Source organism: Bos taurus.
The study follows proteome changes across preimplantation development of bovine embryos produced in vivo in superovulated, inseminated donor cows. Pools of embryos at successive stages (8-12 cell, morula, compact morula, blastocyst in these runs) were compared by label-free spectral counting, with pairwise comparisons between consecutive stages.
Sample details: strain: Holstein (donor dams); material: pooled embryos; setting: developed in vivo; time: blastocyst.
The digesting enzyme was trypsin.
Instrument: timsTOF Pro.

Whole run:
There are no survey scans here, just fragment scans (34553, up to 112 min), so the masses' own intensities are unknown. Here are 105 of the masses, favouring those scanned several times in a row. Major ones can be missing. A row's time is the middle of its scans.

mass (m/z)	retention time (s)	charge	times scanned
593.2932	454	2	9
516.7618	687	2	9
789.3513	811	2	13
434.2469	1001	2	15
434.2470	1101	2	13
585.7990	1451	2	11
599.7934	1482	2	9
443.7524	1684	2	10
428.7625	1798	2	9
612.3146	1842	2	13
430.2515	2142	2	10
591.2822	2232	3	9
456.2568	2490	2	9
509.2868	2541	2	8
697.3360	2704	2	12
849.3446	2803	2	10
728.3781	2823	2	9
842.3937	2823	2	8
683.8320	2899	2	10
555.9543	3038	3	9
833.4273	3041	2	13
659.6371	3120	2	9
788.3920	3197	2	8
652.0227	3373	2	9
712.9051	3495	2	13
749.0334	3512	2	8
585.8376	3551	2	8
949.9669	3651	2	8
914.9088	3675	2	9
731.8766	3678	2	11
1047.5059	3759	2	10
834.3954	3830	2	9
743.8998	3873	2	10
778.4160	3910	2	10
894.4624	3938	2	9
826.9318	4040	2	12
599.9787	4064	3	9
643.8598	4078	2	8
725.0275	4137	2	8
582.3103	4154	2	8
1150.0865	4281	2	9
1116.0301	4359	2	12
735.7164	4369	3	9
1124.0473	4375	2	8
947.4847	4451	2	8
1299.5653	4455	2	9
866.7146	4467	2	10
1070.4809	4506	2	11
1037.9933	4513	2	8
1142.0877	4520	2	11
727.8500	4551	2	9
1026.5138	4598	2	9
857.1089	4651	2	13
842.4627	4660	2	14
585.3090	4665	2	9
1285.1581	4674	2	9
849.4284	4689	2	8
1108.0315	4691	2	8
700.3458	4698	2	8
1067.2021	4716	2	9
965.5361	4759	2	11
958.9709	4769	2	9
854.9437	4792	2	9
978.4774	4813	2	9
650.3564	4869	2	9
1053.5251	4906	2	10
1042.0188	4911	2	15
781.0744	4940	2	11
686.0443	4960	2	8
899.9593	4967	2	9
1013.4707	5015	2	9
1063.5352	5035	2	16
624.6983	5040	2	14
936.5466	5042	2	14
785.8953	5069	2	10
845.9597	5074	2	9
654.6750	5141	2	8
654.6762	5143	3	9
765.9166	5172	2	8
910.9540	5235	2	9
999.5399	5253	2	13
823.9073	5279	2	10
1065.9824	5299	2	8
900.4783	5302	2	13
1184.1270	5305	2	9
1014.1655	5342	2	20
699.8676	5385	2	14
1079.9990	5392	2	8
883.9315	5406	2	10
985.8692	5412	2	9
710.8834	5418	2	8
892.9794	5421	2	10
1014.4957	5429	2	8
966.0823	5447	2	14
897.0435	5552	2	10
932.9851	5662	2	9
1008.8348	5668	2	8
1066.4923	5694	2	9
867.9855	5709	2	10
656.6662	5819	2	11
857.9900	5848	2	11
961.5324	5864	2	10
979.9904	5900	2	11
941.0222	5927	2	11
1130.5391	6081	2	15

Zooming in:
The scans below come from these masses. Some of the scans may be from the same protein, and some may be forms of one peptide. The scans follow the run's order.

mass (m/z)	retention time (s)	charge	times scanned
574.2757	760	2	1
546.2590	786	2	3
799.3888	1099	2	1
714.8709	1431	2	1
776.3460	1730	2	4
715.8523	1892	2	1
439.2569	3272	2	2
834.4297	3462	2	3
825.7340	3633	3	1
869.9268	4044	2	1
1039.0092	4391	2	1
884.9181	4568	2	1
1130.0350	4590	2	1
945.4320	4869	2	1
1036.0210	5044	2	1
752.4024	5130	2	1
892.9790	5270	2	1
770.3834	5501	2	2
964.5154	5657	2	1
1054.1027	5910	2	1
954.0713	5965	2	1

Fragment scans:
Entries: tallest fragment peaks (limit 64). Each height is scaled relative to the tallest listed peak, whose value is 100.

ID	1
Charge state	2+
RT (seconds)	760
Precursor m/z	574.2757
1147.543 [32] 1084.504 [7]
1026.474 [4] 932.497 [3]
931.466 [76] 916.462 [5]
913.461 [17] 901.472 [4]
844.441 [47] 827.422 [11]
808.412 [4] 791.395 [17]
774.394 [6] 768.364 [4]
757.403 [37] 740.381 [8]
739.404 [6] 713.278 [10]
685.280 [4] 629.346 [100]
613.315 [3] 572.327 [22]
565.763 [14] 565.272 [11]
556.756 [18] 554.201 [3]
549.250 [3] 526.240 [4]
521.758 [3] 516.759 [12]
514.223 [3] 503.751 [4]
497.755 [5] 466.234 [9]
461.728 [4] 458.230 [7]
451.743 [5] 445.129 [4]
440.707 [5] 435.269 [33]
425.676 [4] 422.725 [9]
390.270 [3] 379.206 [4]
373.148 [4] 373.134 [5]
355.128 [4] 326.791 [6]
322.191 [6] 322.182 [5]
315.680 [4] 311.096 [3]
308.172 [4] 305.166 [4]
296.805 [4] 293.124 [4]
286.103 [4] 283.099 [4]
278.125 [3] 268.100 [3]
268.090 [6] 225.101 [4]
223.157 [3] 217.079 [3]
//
Candidates:
- DTSSQGHLFR (high)
Ion assignments: y2 at 322.191, y3 at 435.269, y4 at 572.327, y5 at 629.346, y6 at 757.403, y6^2 at 379.206, y7 at 844.441, y7^2 at 422.725, y8 at 931.466, y8^2 at 466.234, y9^2 at 516.759, b2 at 217.079, b7 at 713.278, y2-NH3 at 305.166, y6-NH3 at 740.381, y7-NH3 at 827.422, y8-H2O at 913.461, b3-H2O at 286.103, b4-H2O at 373.134, a7 at 685.280, precursor-H2O^2 at 565.272, precursor-NH3^2 at 565.763, precursor at 1147.543

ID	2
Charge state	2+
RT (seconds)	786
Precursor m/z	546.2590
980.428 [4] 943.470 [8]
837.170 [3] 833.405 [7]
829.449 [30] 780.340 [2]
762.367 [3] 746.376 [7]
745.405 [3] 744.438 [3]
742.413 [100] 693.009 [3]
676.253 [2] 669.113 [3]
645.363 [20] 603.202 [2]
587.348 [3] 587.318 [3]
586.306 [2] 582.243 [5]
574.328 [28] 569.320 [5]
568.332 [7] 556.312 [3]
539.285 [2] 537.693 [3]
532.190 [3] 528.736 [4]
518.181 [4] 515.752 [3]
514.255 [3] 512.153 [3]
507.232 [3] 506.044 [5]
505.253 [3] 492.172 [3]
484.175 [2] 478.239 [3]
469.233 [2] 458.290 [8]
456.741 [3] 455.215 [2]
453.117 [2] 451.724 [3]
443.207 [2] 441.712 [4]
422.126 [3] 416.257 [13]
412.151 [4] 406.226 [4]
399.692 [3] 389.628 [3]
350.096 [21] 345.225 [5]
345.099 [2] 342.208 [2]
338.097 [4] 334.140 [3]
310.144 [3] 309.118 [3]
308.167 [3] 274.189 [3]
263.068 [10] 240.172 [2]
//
Candidates:
- M(ox)DSPASAAAVR (high)
Ion assignments: y2 at 274.189, y3 at 345.225, y4 at 416.257, y6 at 574.328, y7 at 645.363, y8 at 742.413, y9 at 829.449, b2 at 263.068, b3 at 350.096, b5 at 518.181, b7 at 676.253, y6-H2O at 556.312, y9-H2O^2 at 406.226, precursor-CH4SO^2 at 514.255

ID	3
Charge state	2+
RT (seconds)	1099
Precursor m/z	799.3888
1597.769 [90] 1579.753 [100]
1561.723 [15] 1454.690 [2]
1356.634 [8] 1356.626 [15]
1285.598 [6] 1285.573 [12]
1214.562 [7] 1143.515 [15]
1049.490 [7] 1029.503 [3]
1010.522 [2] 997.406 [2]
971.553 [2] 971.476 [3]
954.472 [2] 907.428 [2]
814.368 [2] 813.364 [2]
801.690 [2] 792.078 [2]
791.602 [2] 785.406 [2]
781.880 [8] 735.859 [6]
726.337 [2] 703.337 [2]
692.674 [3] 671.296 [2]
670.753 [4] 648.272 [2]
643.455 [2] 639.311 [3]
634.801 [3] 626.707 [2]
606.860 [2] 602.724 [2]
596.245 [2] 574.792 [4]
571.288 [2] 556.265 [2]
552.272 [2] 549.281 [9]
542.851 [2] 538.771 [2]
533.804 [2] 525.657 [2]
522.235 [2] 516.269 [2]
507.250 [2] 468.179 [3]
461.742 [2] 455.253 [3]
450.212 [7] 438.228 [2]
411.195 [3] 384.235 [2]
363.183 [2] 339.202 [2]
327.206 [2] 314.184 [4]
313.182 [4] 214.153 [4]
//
Candidates:
- QLAAADGGEHVVSSEK (high)
Ion assignments: y3 at 363.183, y4 at 450.212, y5 at 549.281, y7 at 785.406, y9 at 971.476, y11 at 1143.515, y12 at 1214.562, y13 at 1285.598, y14 at 1356.634, b3 at 313.182, b5 at 455.253, b9 at 813.364, b11 at 1049.490, b12^2 at 574.792, b15^2 at 726.337, y13-NH3^2 at 634.801, b5-NH3 at 438.228, b6-H2O at 552.272, a2 at 214.153, precursor at 1597.769

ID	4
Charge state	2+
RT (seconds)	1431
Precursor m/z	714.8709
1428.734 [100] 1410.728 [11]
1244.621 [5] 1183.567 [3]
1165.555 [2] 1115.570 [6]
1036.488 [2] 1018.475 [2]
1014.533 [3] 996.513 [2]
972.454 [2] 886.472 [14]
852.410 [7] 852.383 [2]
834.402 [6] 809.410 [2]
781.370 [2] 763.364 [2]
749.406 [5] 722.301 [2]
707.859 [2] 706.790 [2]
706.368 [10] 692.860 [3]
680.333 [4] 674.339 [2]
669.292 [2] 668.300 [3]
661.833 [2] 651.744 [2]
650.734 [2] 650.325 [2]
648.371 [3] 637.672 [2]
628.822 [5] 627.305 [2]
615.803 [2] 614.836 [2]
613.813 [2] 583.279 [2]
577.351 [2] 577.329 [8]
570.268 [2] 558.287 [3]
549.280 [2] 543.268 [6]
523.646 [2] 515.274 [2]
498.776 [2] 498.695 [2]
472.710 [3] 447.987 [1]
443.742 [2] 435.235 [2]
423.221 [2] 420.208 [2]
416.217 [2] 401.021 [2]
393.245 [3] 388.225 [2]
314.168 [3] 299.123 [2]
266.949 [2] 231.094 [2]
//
Candidates:
- LAETQHTAPSFVK (high)
Ion assignments: y3 at 393.245, y5 at 577.329, y6 at 648.371, y7 at 749.406, y8 at 886.472, y8^2 at 443.742, y9 at 1014.533, y10 at 1115.570, y10^2 at 558.287, y11 at 1244.621, b3 at 314.168, b5 at 543.268, b6 at 680.333, b7 at 781.370, b8 at 852.410, b10 at 1036.488, b11 at 1183.567, y8-NH3^2 at 435.235, y9-H2O at 996.513, y9-H2O^2 at 498.776, y10-H2O^2 at 549.280, y11-H2O^2 at 613.813, b7-H2O at 763.364, b8-H2O at 834.402, b10-H2O at 1018.475, b11-H2O at 1165.555, b11-H2O^2 at 583.279, a5 at 515.274, precursor-NH3^2 at 706.368, precursor at 1428.734

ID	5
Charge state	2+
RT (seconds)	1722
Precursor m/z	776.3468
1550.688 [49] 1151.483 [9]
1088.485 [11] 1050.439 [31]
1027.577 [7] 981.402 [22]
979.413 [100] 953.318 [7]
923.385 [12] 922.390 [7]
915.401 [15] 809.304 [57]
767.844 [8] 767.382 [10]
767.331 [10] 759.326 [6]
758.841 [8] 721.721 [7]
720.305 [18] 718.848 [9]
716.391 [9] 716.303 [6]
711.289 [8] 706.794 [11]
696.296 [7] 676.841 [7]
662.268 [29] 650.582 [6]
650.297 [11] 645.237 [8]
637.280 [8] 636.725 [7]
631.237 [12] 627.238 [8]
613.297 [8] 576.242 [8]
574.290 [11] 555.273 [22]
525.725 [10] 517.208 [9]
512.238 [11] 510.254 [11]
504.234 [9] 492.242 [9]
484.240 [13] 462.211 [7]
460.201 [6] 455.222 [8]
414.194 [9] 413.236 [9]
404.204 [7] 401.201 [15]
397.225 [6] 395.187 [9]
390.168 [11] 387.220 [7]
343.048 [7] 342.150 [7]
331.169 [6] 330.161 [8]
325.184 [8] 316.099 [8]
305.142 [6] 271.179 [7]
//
Candidates:
- ITDATAGLM(ox)GEEDGR (high)
Ion assignments: y6 at 662.268, y7 at 809.304, y8 at 922.390, y9 at 979.413, y10 at 1050.439, y10^2 at 525.725, y11 at 1151.483, y11^2 at 576.242, b3 at 330.161, b4 at 401.201, y6-NH3 at 645.237, y10-NH3^2 at 517.208, y14-NH3^2 at 711.289, b5-H2O at 484.240, b6-H2O at 555.273, precursor-H2O^2 at 767.331, precursor-NH3^2 at 767.844

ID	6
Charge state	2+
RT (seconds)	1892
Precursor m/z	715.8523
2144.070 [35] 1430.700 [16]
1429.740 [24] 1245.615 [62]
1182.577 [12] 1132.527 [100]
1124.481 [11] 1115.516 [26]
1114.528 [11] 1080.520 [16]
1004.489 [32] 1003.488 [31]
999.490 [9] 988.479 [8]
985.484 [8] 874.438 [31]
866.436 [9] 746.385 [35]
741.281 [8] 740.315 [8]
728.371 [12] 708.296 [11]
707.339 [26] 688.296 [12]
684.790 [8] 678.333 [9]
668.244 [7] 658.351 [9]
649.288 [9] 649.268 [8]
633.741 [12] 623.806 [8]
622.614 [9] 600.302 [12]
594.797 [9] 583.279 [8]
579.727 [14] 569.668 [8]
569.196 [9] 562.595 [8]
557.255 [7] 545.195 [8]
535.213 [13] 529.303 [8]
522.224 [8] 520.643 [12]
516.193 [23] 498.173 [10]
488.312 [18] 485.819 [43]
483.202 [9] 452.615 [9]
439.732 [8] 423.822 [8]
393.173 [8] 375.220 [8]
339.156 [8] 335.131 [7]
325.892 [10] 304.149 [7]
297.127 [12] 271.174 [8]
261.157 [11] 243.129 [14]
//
Candidates:
- GQIEEQEELVEK (high)
Ion assignments: y3 at 375.220, y4 at 488.312, y6 at 746.385, y7 at 874.438, y8 at 1003.488, y9 at 1132.527, y10 at 1245.615, b5 at 557.255, y6-H2O at 728.371, y8-H2O at 985.484, y9-H2O at 1114.528, y9-NH3 at 1115.516, y11-H2O^2 at 678.333, a3 at 271.174, precursor-NH3^2 at 707.339, int. EEQE at 516.193, y8+i at 1004.489

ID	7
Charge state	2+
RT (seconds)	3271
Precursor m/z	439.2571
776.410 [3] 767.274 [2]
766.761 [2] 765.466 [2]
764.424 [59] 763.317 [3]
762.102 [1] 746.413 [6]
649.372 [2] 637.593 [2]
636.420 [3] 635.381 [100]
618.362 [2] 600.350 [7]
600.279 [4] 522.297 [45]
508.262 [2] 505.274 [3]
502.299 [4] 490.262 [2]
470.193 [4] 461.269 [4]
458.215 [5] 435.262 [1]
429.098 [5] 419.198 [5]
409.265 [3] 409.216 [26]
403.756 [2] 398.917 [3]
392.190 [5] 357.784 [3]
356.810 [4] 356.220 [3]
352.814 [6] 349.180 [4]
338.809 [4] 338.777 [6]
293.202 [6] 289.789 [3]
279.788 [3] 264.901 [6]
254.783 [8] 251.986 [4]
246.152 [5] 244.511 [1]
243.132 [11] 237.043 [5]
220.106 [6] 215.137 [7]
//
Candidates:
- IELLYAR (medium)
Ion assignments: y2 at 246.152, y3 at 409.216, y4 at 522.297, y5 at 635.381, y6 at 764.424, b2 at 243.132, y3-NH3 at 392.190, y4-NH3 at 505.274, y5-NH3 at 618.362, y6-H2O at 746.413, a2 at 215.137, int. LLYA at 461.269

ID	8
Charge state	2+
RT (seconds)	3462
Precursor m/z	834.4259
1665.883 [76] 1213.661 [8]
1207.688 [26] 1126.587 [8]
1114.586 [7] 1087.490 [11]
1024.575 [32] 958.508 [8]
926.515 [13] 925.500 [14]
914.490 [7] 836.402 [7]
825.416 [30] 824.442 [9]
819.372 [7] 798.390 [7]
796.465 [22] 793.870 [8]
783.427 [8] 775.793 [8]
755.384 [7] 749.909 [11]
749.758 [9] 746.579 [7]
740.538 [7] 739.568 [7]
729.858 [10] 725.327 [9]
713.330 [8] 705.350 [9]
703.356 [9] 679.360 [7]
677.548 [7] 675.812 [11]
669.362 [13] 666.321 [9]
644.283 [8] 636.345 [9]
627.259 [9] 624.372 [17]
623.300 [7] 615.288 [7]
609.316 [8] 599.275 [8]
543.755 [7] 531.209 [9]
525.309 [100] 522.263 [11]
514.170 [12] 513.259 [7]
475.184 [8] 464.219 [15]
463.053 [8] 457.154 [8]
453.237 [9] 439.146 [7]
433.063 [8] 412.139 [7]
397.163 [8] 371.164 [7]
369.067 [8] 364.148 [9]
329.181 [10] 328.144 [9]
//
Candidates:
- QDTEGLVEATVPPGVR (fairly high)
Ion assignments: y5 at 525.309, y6 at 624.372, y8 at 796.465, y9 at 925.500, y10 at 1024.575, b5 at 531.209, b6 at 644.283, b4-NH3 at 457.154, b5-NH3 at 514.170, b6-NH3 at 627.259, b7-H2O at 725.327, precursor-H2O^2 at 825.416

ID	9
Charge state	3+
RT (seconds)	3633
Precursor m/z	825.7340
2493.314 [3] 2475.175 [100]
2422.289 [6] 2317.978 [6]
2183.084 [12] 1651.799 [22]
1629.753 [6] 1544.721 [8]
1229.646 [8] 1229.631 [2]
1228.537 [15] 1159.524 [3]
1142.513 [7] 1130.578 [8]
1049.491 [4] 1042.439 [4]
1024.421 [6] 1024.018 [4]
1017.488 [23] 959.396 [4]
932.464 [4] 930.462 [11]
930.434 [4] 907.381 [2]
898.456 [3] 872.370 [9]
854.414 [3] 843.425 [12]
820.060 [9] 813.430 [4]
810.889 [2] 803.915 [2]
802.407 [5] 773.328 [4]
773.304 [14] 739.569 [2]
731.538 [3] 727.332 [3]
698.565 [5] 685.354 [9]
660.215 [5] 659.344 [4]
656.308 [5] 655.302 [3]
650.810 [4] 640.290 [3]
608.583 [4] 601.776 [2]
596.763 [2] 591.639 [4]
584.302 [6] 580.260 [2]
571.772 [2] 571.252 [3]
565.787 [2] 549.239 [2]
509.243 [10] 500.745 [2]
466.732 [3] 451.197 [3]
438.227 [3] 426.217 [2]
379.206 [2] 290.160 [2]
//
Candidates:
- YEHDDIVSTVSVLSSGTHAVSGSK (high)
Ion assignments: y7 at 685.354, y9 at 843.425, y10 at 930.462, y11 at 1017.488, y11^2 at 509.243, y12 at 1130.578, y12^2 at 565.787, y13 at 1229.646, y17^2 at 802.407, y22 at 2183.084, b5 at 660.215, b6 at 773.304, b7 at 872.370, b8 at 959.396, b10 at 1159.524, b10^2 at 580.260, b20^2 at 1049.491, y11-NH3^2 at 500.745, b9-H2O at 1042.439, b10-H2O^2 at 571.252, b11-H2O at 1228.537, precursor-NH3^3 at 820.060, precursor at 2475.175

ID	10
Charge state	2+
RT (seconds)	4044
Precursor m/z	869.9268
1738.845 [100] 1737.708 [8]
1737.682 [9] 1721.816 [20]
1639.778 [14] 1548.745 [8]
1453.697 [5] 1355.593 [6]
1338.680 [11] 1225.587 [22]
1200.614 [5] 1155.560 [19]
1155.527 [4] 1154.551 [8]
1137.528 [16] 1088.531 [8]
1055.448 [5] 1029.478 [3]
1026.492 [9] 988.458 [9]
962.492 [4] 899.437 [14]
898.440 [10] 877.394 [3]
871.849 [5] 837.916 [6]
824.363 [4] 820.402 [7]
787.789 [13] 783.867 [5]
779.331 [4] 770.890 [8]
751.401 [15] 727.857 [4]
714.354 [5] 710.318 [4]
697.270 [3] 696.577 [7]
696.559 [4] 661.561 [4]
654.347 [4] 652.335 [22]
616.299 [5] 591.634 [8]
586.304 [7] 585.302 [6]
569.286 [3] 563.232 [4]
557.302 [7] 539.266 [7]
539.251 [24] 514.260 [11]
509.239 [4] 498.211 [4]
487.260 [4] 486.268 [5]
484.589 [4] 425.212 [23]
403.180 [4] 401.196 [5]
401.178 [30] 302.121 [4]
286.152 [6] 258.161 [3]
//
Candidates:
- VWDLAQQM(ox)VLNSYR (high)
Ion assignments: y3 at 425.212, y4 at 539.251, y5 at 652.335, y6 at 751.401, y7 at 898.440, y8 at 1026.492, y9 at 1154.551, y10 at 1225.587, y11 at 1338.680, y12 at 1453.697, y13 at 1639.778, y13^2 at 820.402, b2 at 286.152, b3 at 401.178, b4 at 514.260, b5 at 585.302, b8 at 988.458, y8-CH4SO at 962.492, y9-NH3 at 1137.528, a2 at 258.161, a4 at 486.268, a5 at 557.302, precursor at 1738.845

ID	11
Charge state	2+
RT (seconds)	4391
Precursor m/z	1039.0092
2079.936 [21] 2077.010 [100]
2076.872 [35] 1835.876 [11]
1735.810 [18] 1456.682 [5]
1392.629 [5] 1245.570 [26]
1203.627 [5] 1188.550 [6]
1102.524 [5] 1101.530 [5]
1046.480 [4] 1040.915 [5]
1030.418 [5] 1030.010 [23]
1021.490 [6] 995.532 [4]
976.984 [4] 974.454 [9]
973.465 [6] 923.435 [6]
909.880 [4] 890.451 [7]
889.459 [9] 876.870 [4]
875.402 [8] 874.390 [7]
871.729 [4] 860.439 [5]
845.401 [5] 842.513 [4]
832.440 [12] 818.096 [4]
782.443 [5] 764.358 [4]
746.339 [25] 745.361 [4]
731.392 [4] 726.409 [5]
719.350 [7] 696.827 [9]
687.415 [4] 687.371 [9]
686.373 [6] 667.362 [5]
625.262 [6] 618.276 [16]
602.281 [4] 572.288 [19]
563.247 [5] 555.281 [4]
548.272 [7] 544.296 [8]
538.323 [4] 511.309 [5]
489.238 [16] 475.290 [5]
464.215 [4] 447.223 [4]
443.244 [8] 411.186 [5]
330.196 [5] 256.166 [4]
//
Candidates:
- ELVTELFGSQVQQEAQDR (high)
Ion assignments: y4 at 489.238, y5 at 618.276, y6 at 746.339, y7 at 874.390, y8 at 973.465, y9 at 1101.530, y10 at 1188.550, y11 at 1245.570, y12 at 1392.629, y12^2 at 696.827, y15 at 1735.810, b4 at 443.244, b5 at 572.288, b7 at 832.440, b8 at 889.459, b11 at 1203.627, b6-H2O at 667.362, a5 at 544.296, precursor-H2O^2 at 1030.010, precursor at 2077.010, int. ELFG at 447.223, y9+i at 1102.524

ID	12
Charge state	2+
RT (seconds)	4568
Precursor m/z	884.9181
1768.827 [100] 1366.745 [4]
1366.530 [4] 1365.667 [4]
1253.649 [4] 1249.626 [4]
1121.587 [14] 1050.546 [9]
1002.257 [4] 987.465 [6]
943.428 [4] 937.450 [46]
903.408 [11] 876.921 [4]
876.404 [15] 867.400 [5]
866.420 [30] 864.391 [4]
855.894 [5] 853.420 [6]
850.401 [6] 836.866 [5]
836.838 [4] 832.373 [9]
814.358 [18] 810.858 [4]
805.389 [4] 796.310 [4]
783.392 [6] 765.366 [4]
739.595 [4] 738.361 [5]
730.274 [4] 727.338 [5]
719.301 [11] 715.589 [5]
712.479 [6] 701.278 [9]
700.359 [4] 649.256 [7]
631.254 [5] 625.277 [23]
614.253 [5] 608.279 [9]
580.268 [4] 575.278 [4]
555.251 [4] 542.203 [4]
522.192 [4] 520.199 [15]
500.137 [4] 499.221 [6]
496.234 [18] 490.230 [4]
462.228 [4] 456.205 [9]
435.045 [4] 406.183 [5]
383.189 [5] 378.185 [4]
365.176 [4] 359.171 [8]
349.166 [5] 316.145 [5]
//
Candidates:
- GM(ox)SIDQALAQLEFSDK (high)
Ion assignments: y3 at 349.166, y4 at 496.234, y5 at 625.277, y6 at 738.361, y7 at 866.420, y8 at 937.450, y9 at 1050.546, y10 at 1121.587, y11 at 1249.626, b5 at 520.199, b7 at 719.301, b8 at 832.373, b9 at 903.408, b5-CH4SO at 456.205, b7-H2O at 701.278, b8-H2O at 814.358, precursor-NH3^2 at 876.404, precursor at 1768.827, int. SID at 316.145

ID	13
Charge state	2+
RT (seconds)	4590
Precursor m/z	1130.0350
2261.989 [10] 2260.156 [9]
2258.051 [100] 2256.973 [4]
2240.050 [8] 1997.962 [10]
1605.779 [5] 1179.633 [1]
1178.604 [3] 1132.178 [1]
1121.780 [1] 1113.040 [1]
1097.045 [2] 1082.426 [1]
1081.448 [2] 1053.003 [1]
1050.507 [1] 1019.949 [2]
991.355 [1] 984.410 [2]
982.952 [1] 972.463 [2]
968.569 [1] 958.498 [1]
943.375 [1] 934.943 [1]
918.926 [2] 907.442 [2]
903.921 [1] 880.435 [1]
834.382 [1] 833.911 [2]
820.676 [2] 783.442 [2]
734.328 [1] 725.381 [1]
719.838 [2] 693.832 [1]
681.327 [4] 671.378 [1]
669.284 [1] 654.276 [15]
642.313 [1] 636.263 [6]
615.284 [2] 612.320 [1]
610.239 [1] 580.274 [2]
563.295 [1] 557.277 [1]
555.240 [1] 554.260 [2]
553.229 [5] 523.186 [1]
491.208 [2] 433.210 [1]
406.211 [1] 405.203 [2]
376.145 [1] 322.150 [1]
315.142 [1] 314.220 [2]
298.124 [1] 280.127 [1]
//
Candidates:
- M(ox)YELTPDSQPSLLSTFSGNR (fairly high)
Ion assignments: y4 at 433.210, y5 at 580.274, y6 at 681.327, y11 at 1178.604, y15 at 1605.779, b4 at 553.229, b5 at 654.276, b9 at 1081.448, b3-CH4SO at 376.145, b5-H2O at 636.263

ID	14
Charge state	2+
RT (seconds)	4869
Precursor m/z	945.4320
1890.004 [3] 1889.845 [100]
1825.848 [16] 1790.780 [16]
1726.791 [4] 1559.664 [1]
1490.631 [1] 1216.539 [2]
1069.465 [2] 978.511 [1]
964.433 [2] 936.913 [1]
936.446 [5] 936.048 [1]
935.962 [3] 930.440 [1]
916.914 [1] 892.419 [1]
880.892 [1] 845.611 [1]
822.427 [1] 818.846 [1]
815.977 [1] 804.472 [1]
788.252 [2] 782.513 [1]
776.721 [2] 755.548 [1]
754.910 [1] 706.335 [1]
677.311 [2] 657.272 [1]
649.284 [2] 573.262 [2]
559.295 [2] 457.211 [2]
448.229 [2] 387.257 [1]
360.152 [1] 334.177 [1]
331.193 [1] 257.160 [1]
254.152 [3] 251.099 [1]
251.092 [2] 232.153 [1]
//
Candidates:
- VPGFGDTFSM(ox)EFLDPSK (fairly high)
Ion assignments: y3 at 331.193, y5 at 559.295, y9 at 1069.465, y10 at 1216.539, y14^2 at 818.846, y16 at 1790.780, b3 at 254.152, b6 at 573.262, b14 at 1559.664, y8-H2O at 964.433, y16-CH4SO at 1726.791, precursor-H2O^2 at 936.446, precursor-NH3^2 at 936.913, precursor at 1889.845

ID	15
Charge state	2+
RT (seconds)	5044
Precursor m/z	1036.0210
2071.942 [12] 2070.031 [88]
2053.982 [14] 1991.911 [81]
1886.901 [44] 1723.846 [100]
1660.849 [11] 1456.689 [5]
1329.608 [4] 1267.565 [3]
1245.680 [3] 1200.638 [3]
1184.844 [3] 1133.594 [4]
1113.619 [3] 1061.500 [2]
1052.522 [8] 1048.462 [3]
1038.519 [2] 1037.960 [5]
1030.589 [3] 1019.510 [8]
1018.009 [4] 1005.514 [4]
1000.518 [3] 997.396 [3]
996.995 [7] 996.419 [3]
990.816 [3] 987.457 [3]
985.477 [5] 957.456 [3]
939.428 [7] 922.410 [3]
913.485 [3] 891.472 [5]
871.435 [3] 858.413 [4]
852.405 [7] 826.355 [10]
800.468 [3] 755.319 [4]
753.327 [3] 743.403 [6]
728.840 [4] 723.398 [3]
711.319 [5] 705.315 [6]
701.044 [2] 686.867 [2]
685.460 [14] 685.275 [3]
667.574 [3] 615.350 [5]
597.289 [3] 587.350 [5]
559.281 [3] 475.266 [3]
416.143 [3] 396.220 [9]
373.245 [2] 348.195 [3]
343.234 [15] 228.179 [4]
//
Candidates:
- ALYPGLQFEIIAM(ox)STTGDK (high)
Ion assignments: y7 at 755.319, y8 at 826.355, y9 at 939.428, y10 at 1052.522, y13 at 1456.689, y13^2 at 728.840, y16 at 1723.846, y17 at 1886.901, b6 at 615.350, b7 at 743.403, b9 at 1019.510, b11 at 1245.680, y9-NH3 at 922.410, a6 at 587.350, int. PGLQ at 396.220

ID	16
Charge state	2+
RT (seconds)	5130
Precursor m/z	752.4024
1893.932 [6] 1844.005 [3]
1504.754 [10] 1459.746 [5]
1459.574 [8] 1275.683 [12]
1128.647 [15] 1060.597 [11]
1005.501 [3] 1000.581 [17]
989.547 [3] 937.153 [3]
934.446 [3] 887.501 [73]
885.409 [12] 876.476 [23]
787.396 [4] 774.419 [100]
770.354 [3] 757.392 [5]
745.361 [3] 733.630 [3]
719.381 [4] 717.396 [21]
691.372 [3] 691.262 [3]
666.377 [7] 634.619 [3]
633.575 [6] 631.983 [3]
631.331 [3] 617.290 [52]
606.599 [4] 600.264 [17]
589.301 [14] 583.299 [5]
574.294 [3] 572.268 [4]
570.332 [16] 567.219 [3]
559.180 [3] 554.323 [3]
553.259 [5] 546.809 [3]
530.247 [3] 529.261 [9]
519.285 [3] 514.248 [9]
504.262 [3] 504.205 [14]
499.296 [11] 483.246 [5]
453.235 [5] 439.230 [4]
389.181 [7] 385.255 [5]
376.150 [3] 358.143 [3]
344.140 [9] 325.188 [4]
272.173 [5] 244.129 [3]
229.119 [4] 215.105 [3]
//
Candidates:
- DIM(ox)QLIGFANLPR (high)
Ion assignments: y2 at 272.173, y3 at 385.255, y4 at 499.296, y5 at 570.332, y6 at 717.396, y7 at 774.419, y8 at 887.501, y9 at 1000.581, y10 at 1128.647, y11 at 1275.683, b2 at 229.119, b3 at 376.150, b4 at 504.205, b5 at 617.290, b7 at 787.396, b9 at 1005.501, y7-NH3 at 757.392, b3-H2O at 358.143, b5-NH3 at 600.264, b6-CH4SO at 666.377, a5 at 589.301, int. IM(ox)Q at 389.181

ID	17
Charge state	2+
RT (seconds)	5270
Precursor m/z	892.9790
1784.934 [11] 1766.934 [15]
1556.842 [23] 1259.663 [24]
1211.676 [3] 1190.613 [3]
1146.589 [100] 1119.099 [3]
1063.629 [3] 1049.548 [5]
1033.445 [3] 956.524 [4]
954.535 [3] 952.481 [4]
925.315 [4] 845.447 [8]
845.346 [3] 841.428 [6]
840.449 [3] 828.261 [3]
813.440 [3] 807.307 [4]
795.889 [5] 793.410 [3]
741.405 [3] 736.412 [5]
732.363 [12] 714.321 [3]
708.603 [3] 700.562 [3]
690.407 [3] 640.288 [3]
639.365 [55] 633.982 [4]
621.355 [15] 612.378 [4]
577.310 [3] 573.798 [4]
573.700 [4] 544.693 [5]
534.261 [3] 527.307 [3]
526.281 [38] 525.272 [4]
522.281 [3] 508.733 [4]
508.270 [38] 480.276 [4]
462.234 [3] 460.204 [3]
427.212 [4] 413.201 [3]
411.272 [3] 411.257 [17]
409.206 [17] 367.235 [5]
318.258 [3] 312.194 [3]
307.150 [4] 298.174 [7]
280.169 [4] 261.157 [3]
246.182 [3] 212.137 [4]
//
Candidates:
- DLPTVLPPGFTIGAVC(cam)K (fairly high)
Ion assignments: y5 at 534.261, y9 at 952.481, y10 at 1049.548, y10^2 at 525.272, y11 at 1146.589, y11^2 at 573.798, y12 at 1259.663, y15 at 1556.842, b4 at 427.212, b5 at 526.281, b6 at 639.365, b7 at 736.412, b4-H2O at 409.206, b5-H2O at 508.270, b6-H2O at 621.355, a3 at 298.174, precursor at 1784.934, int. LPTV at 411.257

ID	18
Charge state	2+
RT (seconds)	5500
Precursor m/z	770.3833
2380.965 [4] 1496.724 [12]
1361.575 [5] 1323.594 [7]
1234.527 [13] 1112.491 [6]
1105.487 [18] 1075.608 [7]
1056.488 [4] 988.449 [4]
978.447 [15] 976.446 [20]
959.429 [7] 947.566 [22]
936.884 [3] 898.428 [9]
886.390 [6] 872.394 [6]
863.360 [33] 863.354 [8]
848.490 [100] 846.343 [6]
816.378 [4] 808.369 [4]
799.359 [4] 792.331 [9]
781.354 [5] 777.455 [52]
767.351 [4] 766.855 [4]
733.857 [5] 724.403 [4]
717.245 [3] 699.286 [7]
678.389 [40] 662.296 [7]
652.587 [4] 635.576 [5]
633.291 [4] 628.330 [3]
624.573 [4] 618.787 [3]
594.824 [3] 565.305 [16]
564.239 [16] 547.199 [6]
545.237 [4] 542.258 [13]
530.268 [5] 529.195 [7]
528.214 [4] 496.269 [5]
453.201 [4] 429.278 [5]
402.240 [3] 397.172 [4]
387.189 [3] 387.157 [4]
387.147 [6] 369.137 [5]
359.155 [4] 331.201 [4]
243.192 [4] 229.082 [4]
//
Candidates: unidentified

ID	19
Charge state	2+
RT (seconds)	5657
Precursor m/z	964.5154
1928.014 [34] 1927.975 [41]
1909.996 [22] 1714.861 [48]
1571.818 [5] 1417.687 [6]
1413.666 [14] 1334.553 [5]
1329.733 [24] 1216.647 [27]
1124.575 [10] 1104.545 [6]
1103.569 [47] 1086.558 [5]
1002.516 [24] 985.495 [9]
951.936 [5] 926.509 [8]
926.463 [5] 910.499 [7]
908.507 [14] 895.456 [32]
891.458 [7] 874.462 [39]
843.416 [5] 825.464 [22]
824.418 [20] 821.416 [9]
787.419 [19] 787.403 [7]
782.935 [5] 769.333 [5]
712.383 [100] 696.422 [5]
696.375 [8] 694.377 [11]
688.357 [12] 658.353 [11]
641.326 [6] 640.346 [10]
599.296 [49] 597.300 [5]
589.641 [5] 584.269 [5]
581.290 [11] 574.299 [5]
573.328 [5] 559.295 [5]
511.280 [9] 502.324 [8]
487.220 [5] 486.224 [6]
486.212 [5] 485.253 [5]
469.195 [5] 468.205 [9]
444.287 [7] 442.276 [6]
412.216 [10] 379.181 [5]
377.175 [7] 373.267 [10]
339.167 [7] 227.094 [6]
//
Candidates:
- ENLELILTQSVDELGVR (high)
Ion assignments: y4 at 444.287, y5 at 573.328, y6 at 688.357, y7 at 787.419, y8 at 874.462, y9 at 1002.516, y10 at 1103.569, y11 at 1216.647, y12 at 1329.733, b4 at 486.224, b5 at 599.296, b6 at 712.383, b7 at 825.464, b8 at 926.509, y9-NH3 at 985.495, y10-NH3 at 1086.558, b3-H2O at 339.167, b4-H2O at 468.205, b4-NH3 at 469.195, b5-H2O at 581.290, b6-H2O at 694.377, b8-H2O at 908.507, b10-NH3 at 1124.575, precursor at 1928.014

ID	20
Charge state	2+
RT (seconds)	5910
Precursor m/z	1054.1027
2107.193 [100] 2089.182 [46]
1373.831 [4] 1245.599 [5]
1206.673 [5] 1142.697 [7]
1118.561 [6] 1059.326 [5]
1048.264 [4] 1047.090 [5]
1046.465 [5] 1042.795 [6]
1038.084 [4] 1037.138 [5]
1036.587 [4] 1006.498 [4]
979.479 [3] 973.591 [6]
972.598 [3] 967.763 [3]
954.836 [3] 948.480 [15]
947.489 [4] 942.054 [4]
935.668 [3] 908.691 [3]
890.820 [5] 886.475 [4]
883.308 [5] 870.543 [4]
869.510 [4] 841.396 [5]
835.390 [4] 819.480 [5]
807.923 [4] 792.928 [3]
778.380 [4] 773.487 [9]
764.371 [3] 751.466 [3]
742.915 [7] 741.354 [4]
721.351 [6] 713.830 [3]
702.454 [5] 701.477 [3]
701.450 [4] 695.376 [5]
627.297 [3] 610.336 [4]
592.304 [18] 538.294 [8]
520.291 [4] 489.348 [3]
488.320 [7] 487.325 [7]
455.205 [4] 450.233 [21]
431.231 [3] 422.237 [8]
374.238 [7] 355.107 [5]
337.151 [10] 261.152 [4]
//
Candidates:
- QPQLAAENLGISLATLLLNK (fairly high)
Ion assignments: y2 at 261.152, y3 at 374.238, y4 at 487.325, y6 at 701.450, y9 at 972.598, y11 at 1142.697, b5 at 538.294, b3-NH3 at 337.151, b4-NH3 at 450.233, b5-H2O at 520.291, b6-NH3 at 592.304, b7-NH3 at 721.351, b8-NH3 at 835.390, b9-H2O at 947.489, b9-NH3 at 948.480, b11-NH3 at 1118.561, precursor at 2107.193

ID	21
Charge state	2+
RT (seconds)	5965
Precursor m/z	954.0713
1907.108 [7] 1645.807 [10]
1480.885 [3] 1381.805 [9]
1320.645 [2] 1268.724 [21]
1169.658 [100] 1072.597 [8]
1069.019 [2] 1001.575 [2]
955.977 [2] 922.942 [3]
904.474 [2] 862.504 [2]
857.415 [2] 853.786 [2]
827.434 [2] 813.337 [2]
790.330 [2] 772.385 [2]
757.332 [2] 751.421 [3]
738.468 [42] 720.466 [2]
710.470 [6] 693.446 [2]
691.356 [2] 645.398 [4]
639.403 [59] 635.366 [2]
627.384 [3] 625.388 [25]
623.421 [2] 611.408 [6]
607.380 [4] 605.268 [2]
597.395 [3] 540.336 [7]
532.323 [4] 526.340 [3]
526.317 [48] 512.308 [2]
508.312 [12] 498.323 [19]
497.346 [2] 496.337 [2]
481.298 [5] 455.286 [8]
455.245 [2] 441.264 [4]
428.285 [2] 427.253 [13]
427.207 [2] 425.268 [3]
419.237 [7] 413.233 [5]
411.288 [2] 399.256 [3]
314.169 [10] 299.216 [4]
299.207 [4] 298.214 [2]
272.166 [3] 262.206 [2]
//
Candidates:
- LALEVIVPAQLDILFPR (high)
Ion assignments: y2 at 272.166, y3 at 419.237, y4 at 532.323, y5 at 645.398, y8 at 1001.575, y9 at 1072.597, y10 at 1169.658, y11 at 1268.724, y12 at 1381.805, y13 at 1480.885, b3 at 298.214, b4 at 427.253, b5 at 526.317, b6 at 639.403, b7 at 738.468, b5-H2O at 508.312, b7-H2O at 720.466, a4 at 399.256, a5 at 498.323, a6 at 611.408, precursor at 1907.108, int. ALE at 314.169, int. ALEV at 413.233, int. EVIV at 441.264, int. LEVI at 455.286

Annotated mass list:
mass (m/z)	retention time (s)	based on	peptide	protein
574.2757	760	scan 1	DTSSQGHLFR	GPLD1
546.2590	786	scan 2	M(ox)DSPASAAAVR	AKR7A2
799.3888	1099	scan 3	QLAAADGGEHVVSSEK	TCOF1
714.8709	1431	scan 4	LAETQHTAPSFVK	YME1L1
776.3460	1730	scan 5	ITDATAGLM(ox)GEEDGR	GPLD1
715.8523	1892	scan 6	GQIEEQEELVEK	PRPF6
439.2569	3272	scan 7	IELLYAR (uncertain)	-
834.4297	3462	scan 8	QDTEGLVEATVPPGVR	PLA2G15
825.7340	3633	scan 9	YEHDDIVSTVSVLSSGTHAVSGSK	WDR77
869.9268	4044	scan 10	VWDLAQQM(ox)VLNSYR	WDR77
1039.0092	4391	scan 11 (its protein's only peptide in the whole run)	ELVTELFGSQVQQEAQDR	GON7 (rests on one peptide)
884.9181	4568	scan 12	GM(ox)SIDQALAQLEFSDK	MRPL22
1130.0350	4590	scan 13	M(ox)YELTPDSQPSLLSTFSGNR	GPLD1
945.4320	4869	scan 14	VPGFGDTFSM(ox)EFLDPSK	PLA2G15
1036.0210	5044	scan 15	ALYPGLQFEIIAM(ox)STTGDK	HMBS
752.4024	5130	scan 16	DIM(ox)QLIGFANLPR	SEMA3G
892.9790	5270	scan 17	DLPTVLPPGFTIGAVC(cam)K	HMBS
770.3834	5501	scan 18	unknown	-
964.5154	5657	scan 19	ENLELILTQSVDELGVR	MRPL9
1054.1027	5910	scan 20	QPQLAAENLGISLATLLLNK	HMBS
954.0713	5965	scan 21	LALEVIVPAQLDILFPR	SEMA3G

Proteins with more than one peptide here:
- Scans 1, 5 and 13: 3 peptides of Phosphatidylinositol-glycan-specific phospholipase D (GPLD1, P80109). These scans cover residues 603-612, 693-712 and 742-756 of its 839 residues.
- Scans 8 and 14: 2 peptides of Lysosomal phospholipase A and acyltransferase (PLA2G15, Q8WMP9). These scans cover residues 110-126 and 307-322 of its 407 residues.
- Scans 9 and 10: 2 peptides of Methylosome protein WDR77 (WDR77, Q5E9I7). These scans cover residues 122-145 and 151-164 of its 342 residues.
- Scans 15, 17 and 20: 3 peptides of Porphobilinogen deaminase (HMBS, Q2KIN5). These scans cover residues 44-62, 99-115 and 326-345 of its 361 residues.
- Scans 16 and 21: 2 peptides of Semaphorin 3G (SEMA3G, G3MYK9). These scans cover residues 668-684 and 708-720 of its 770 residues.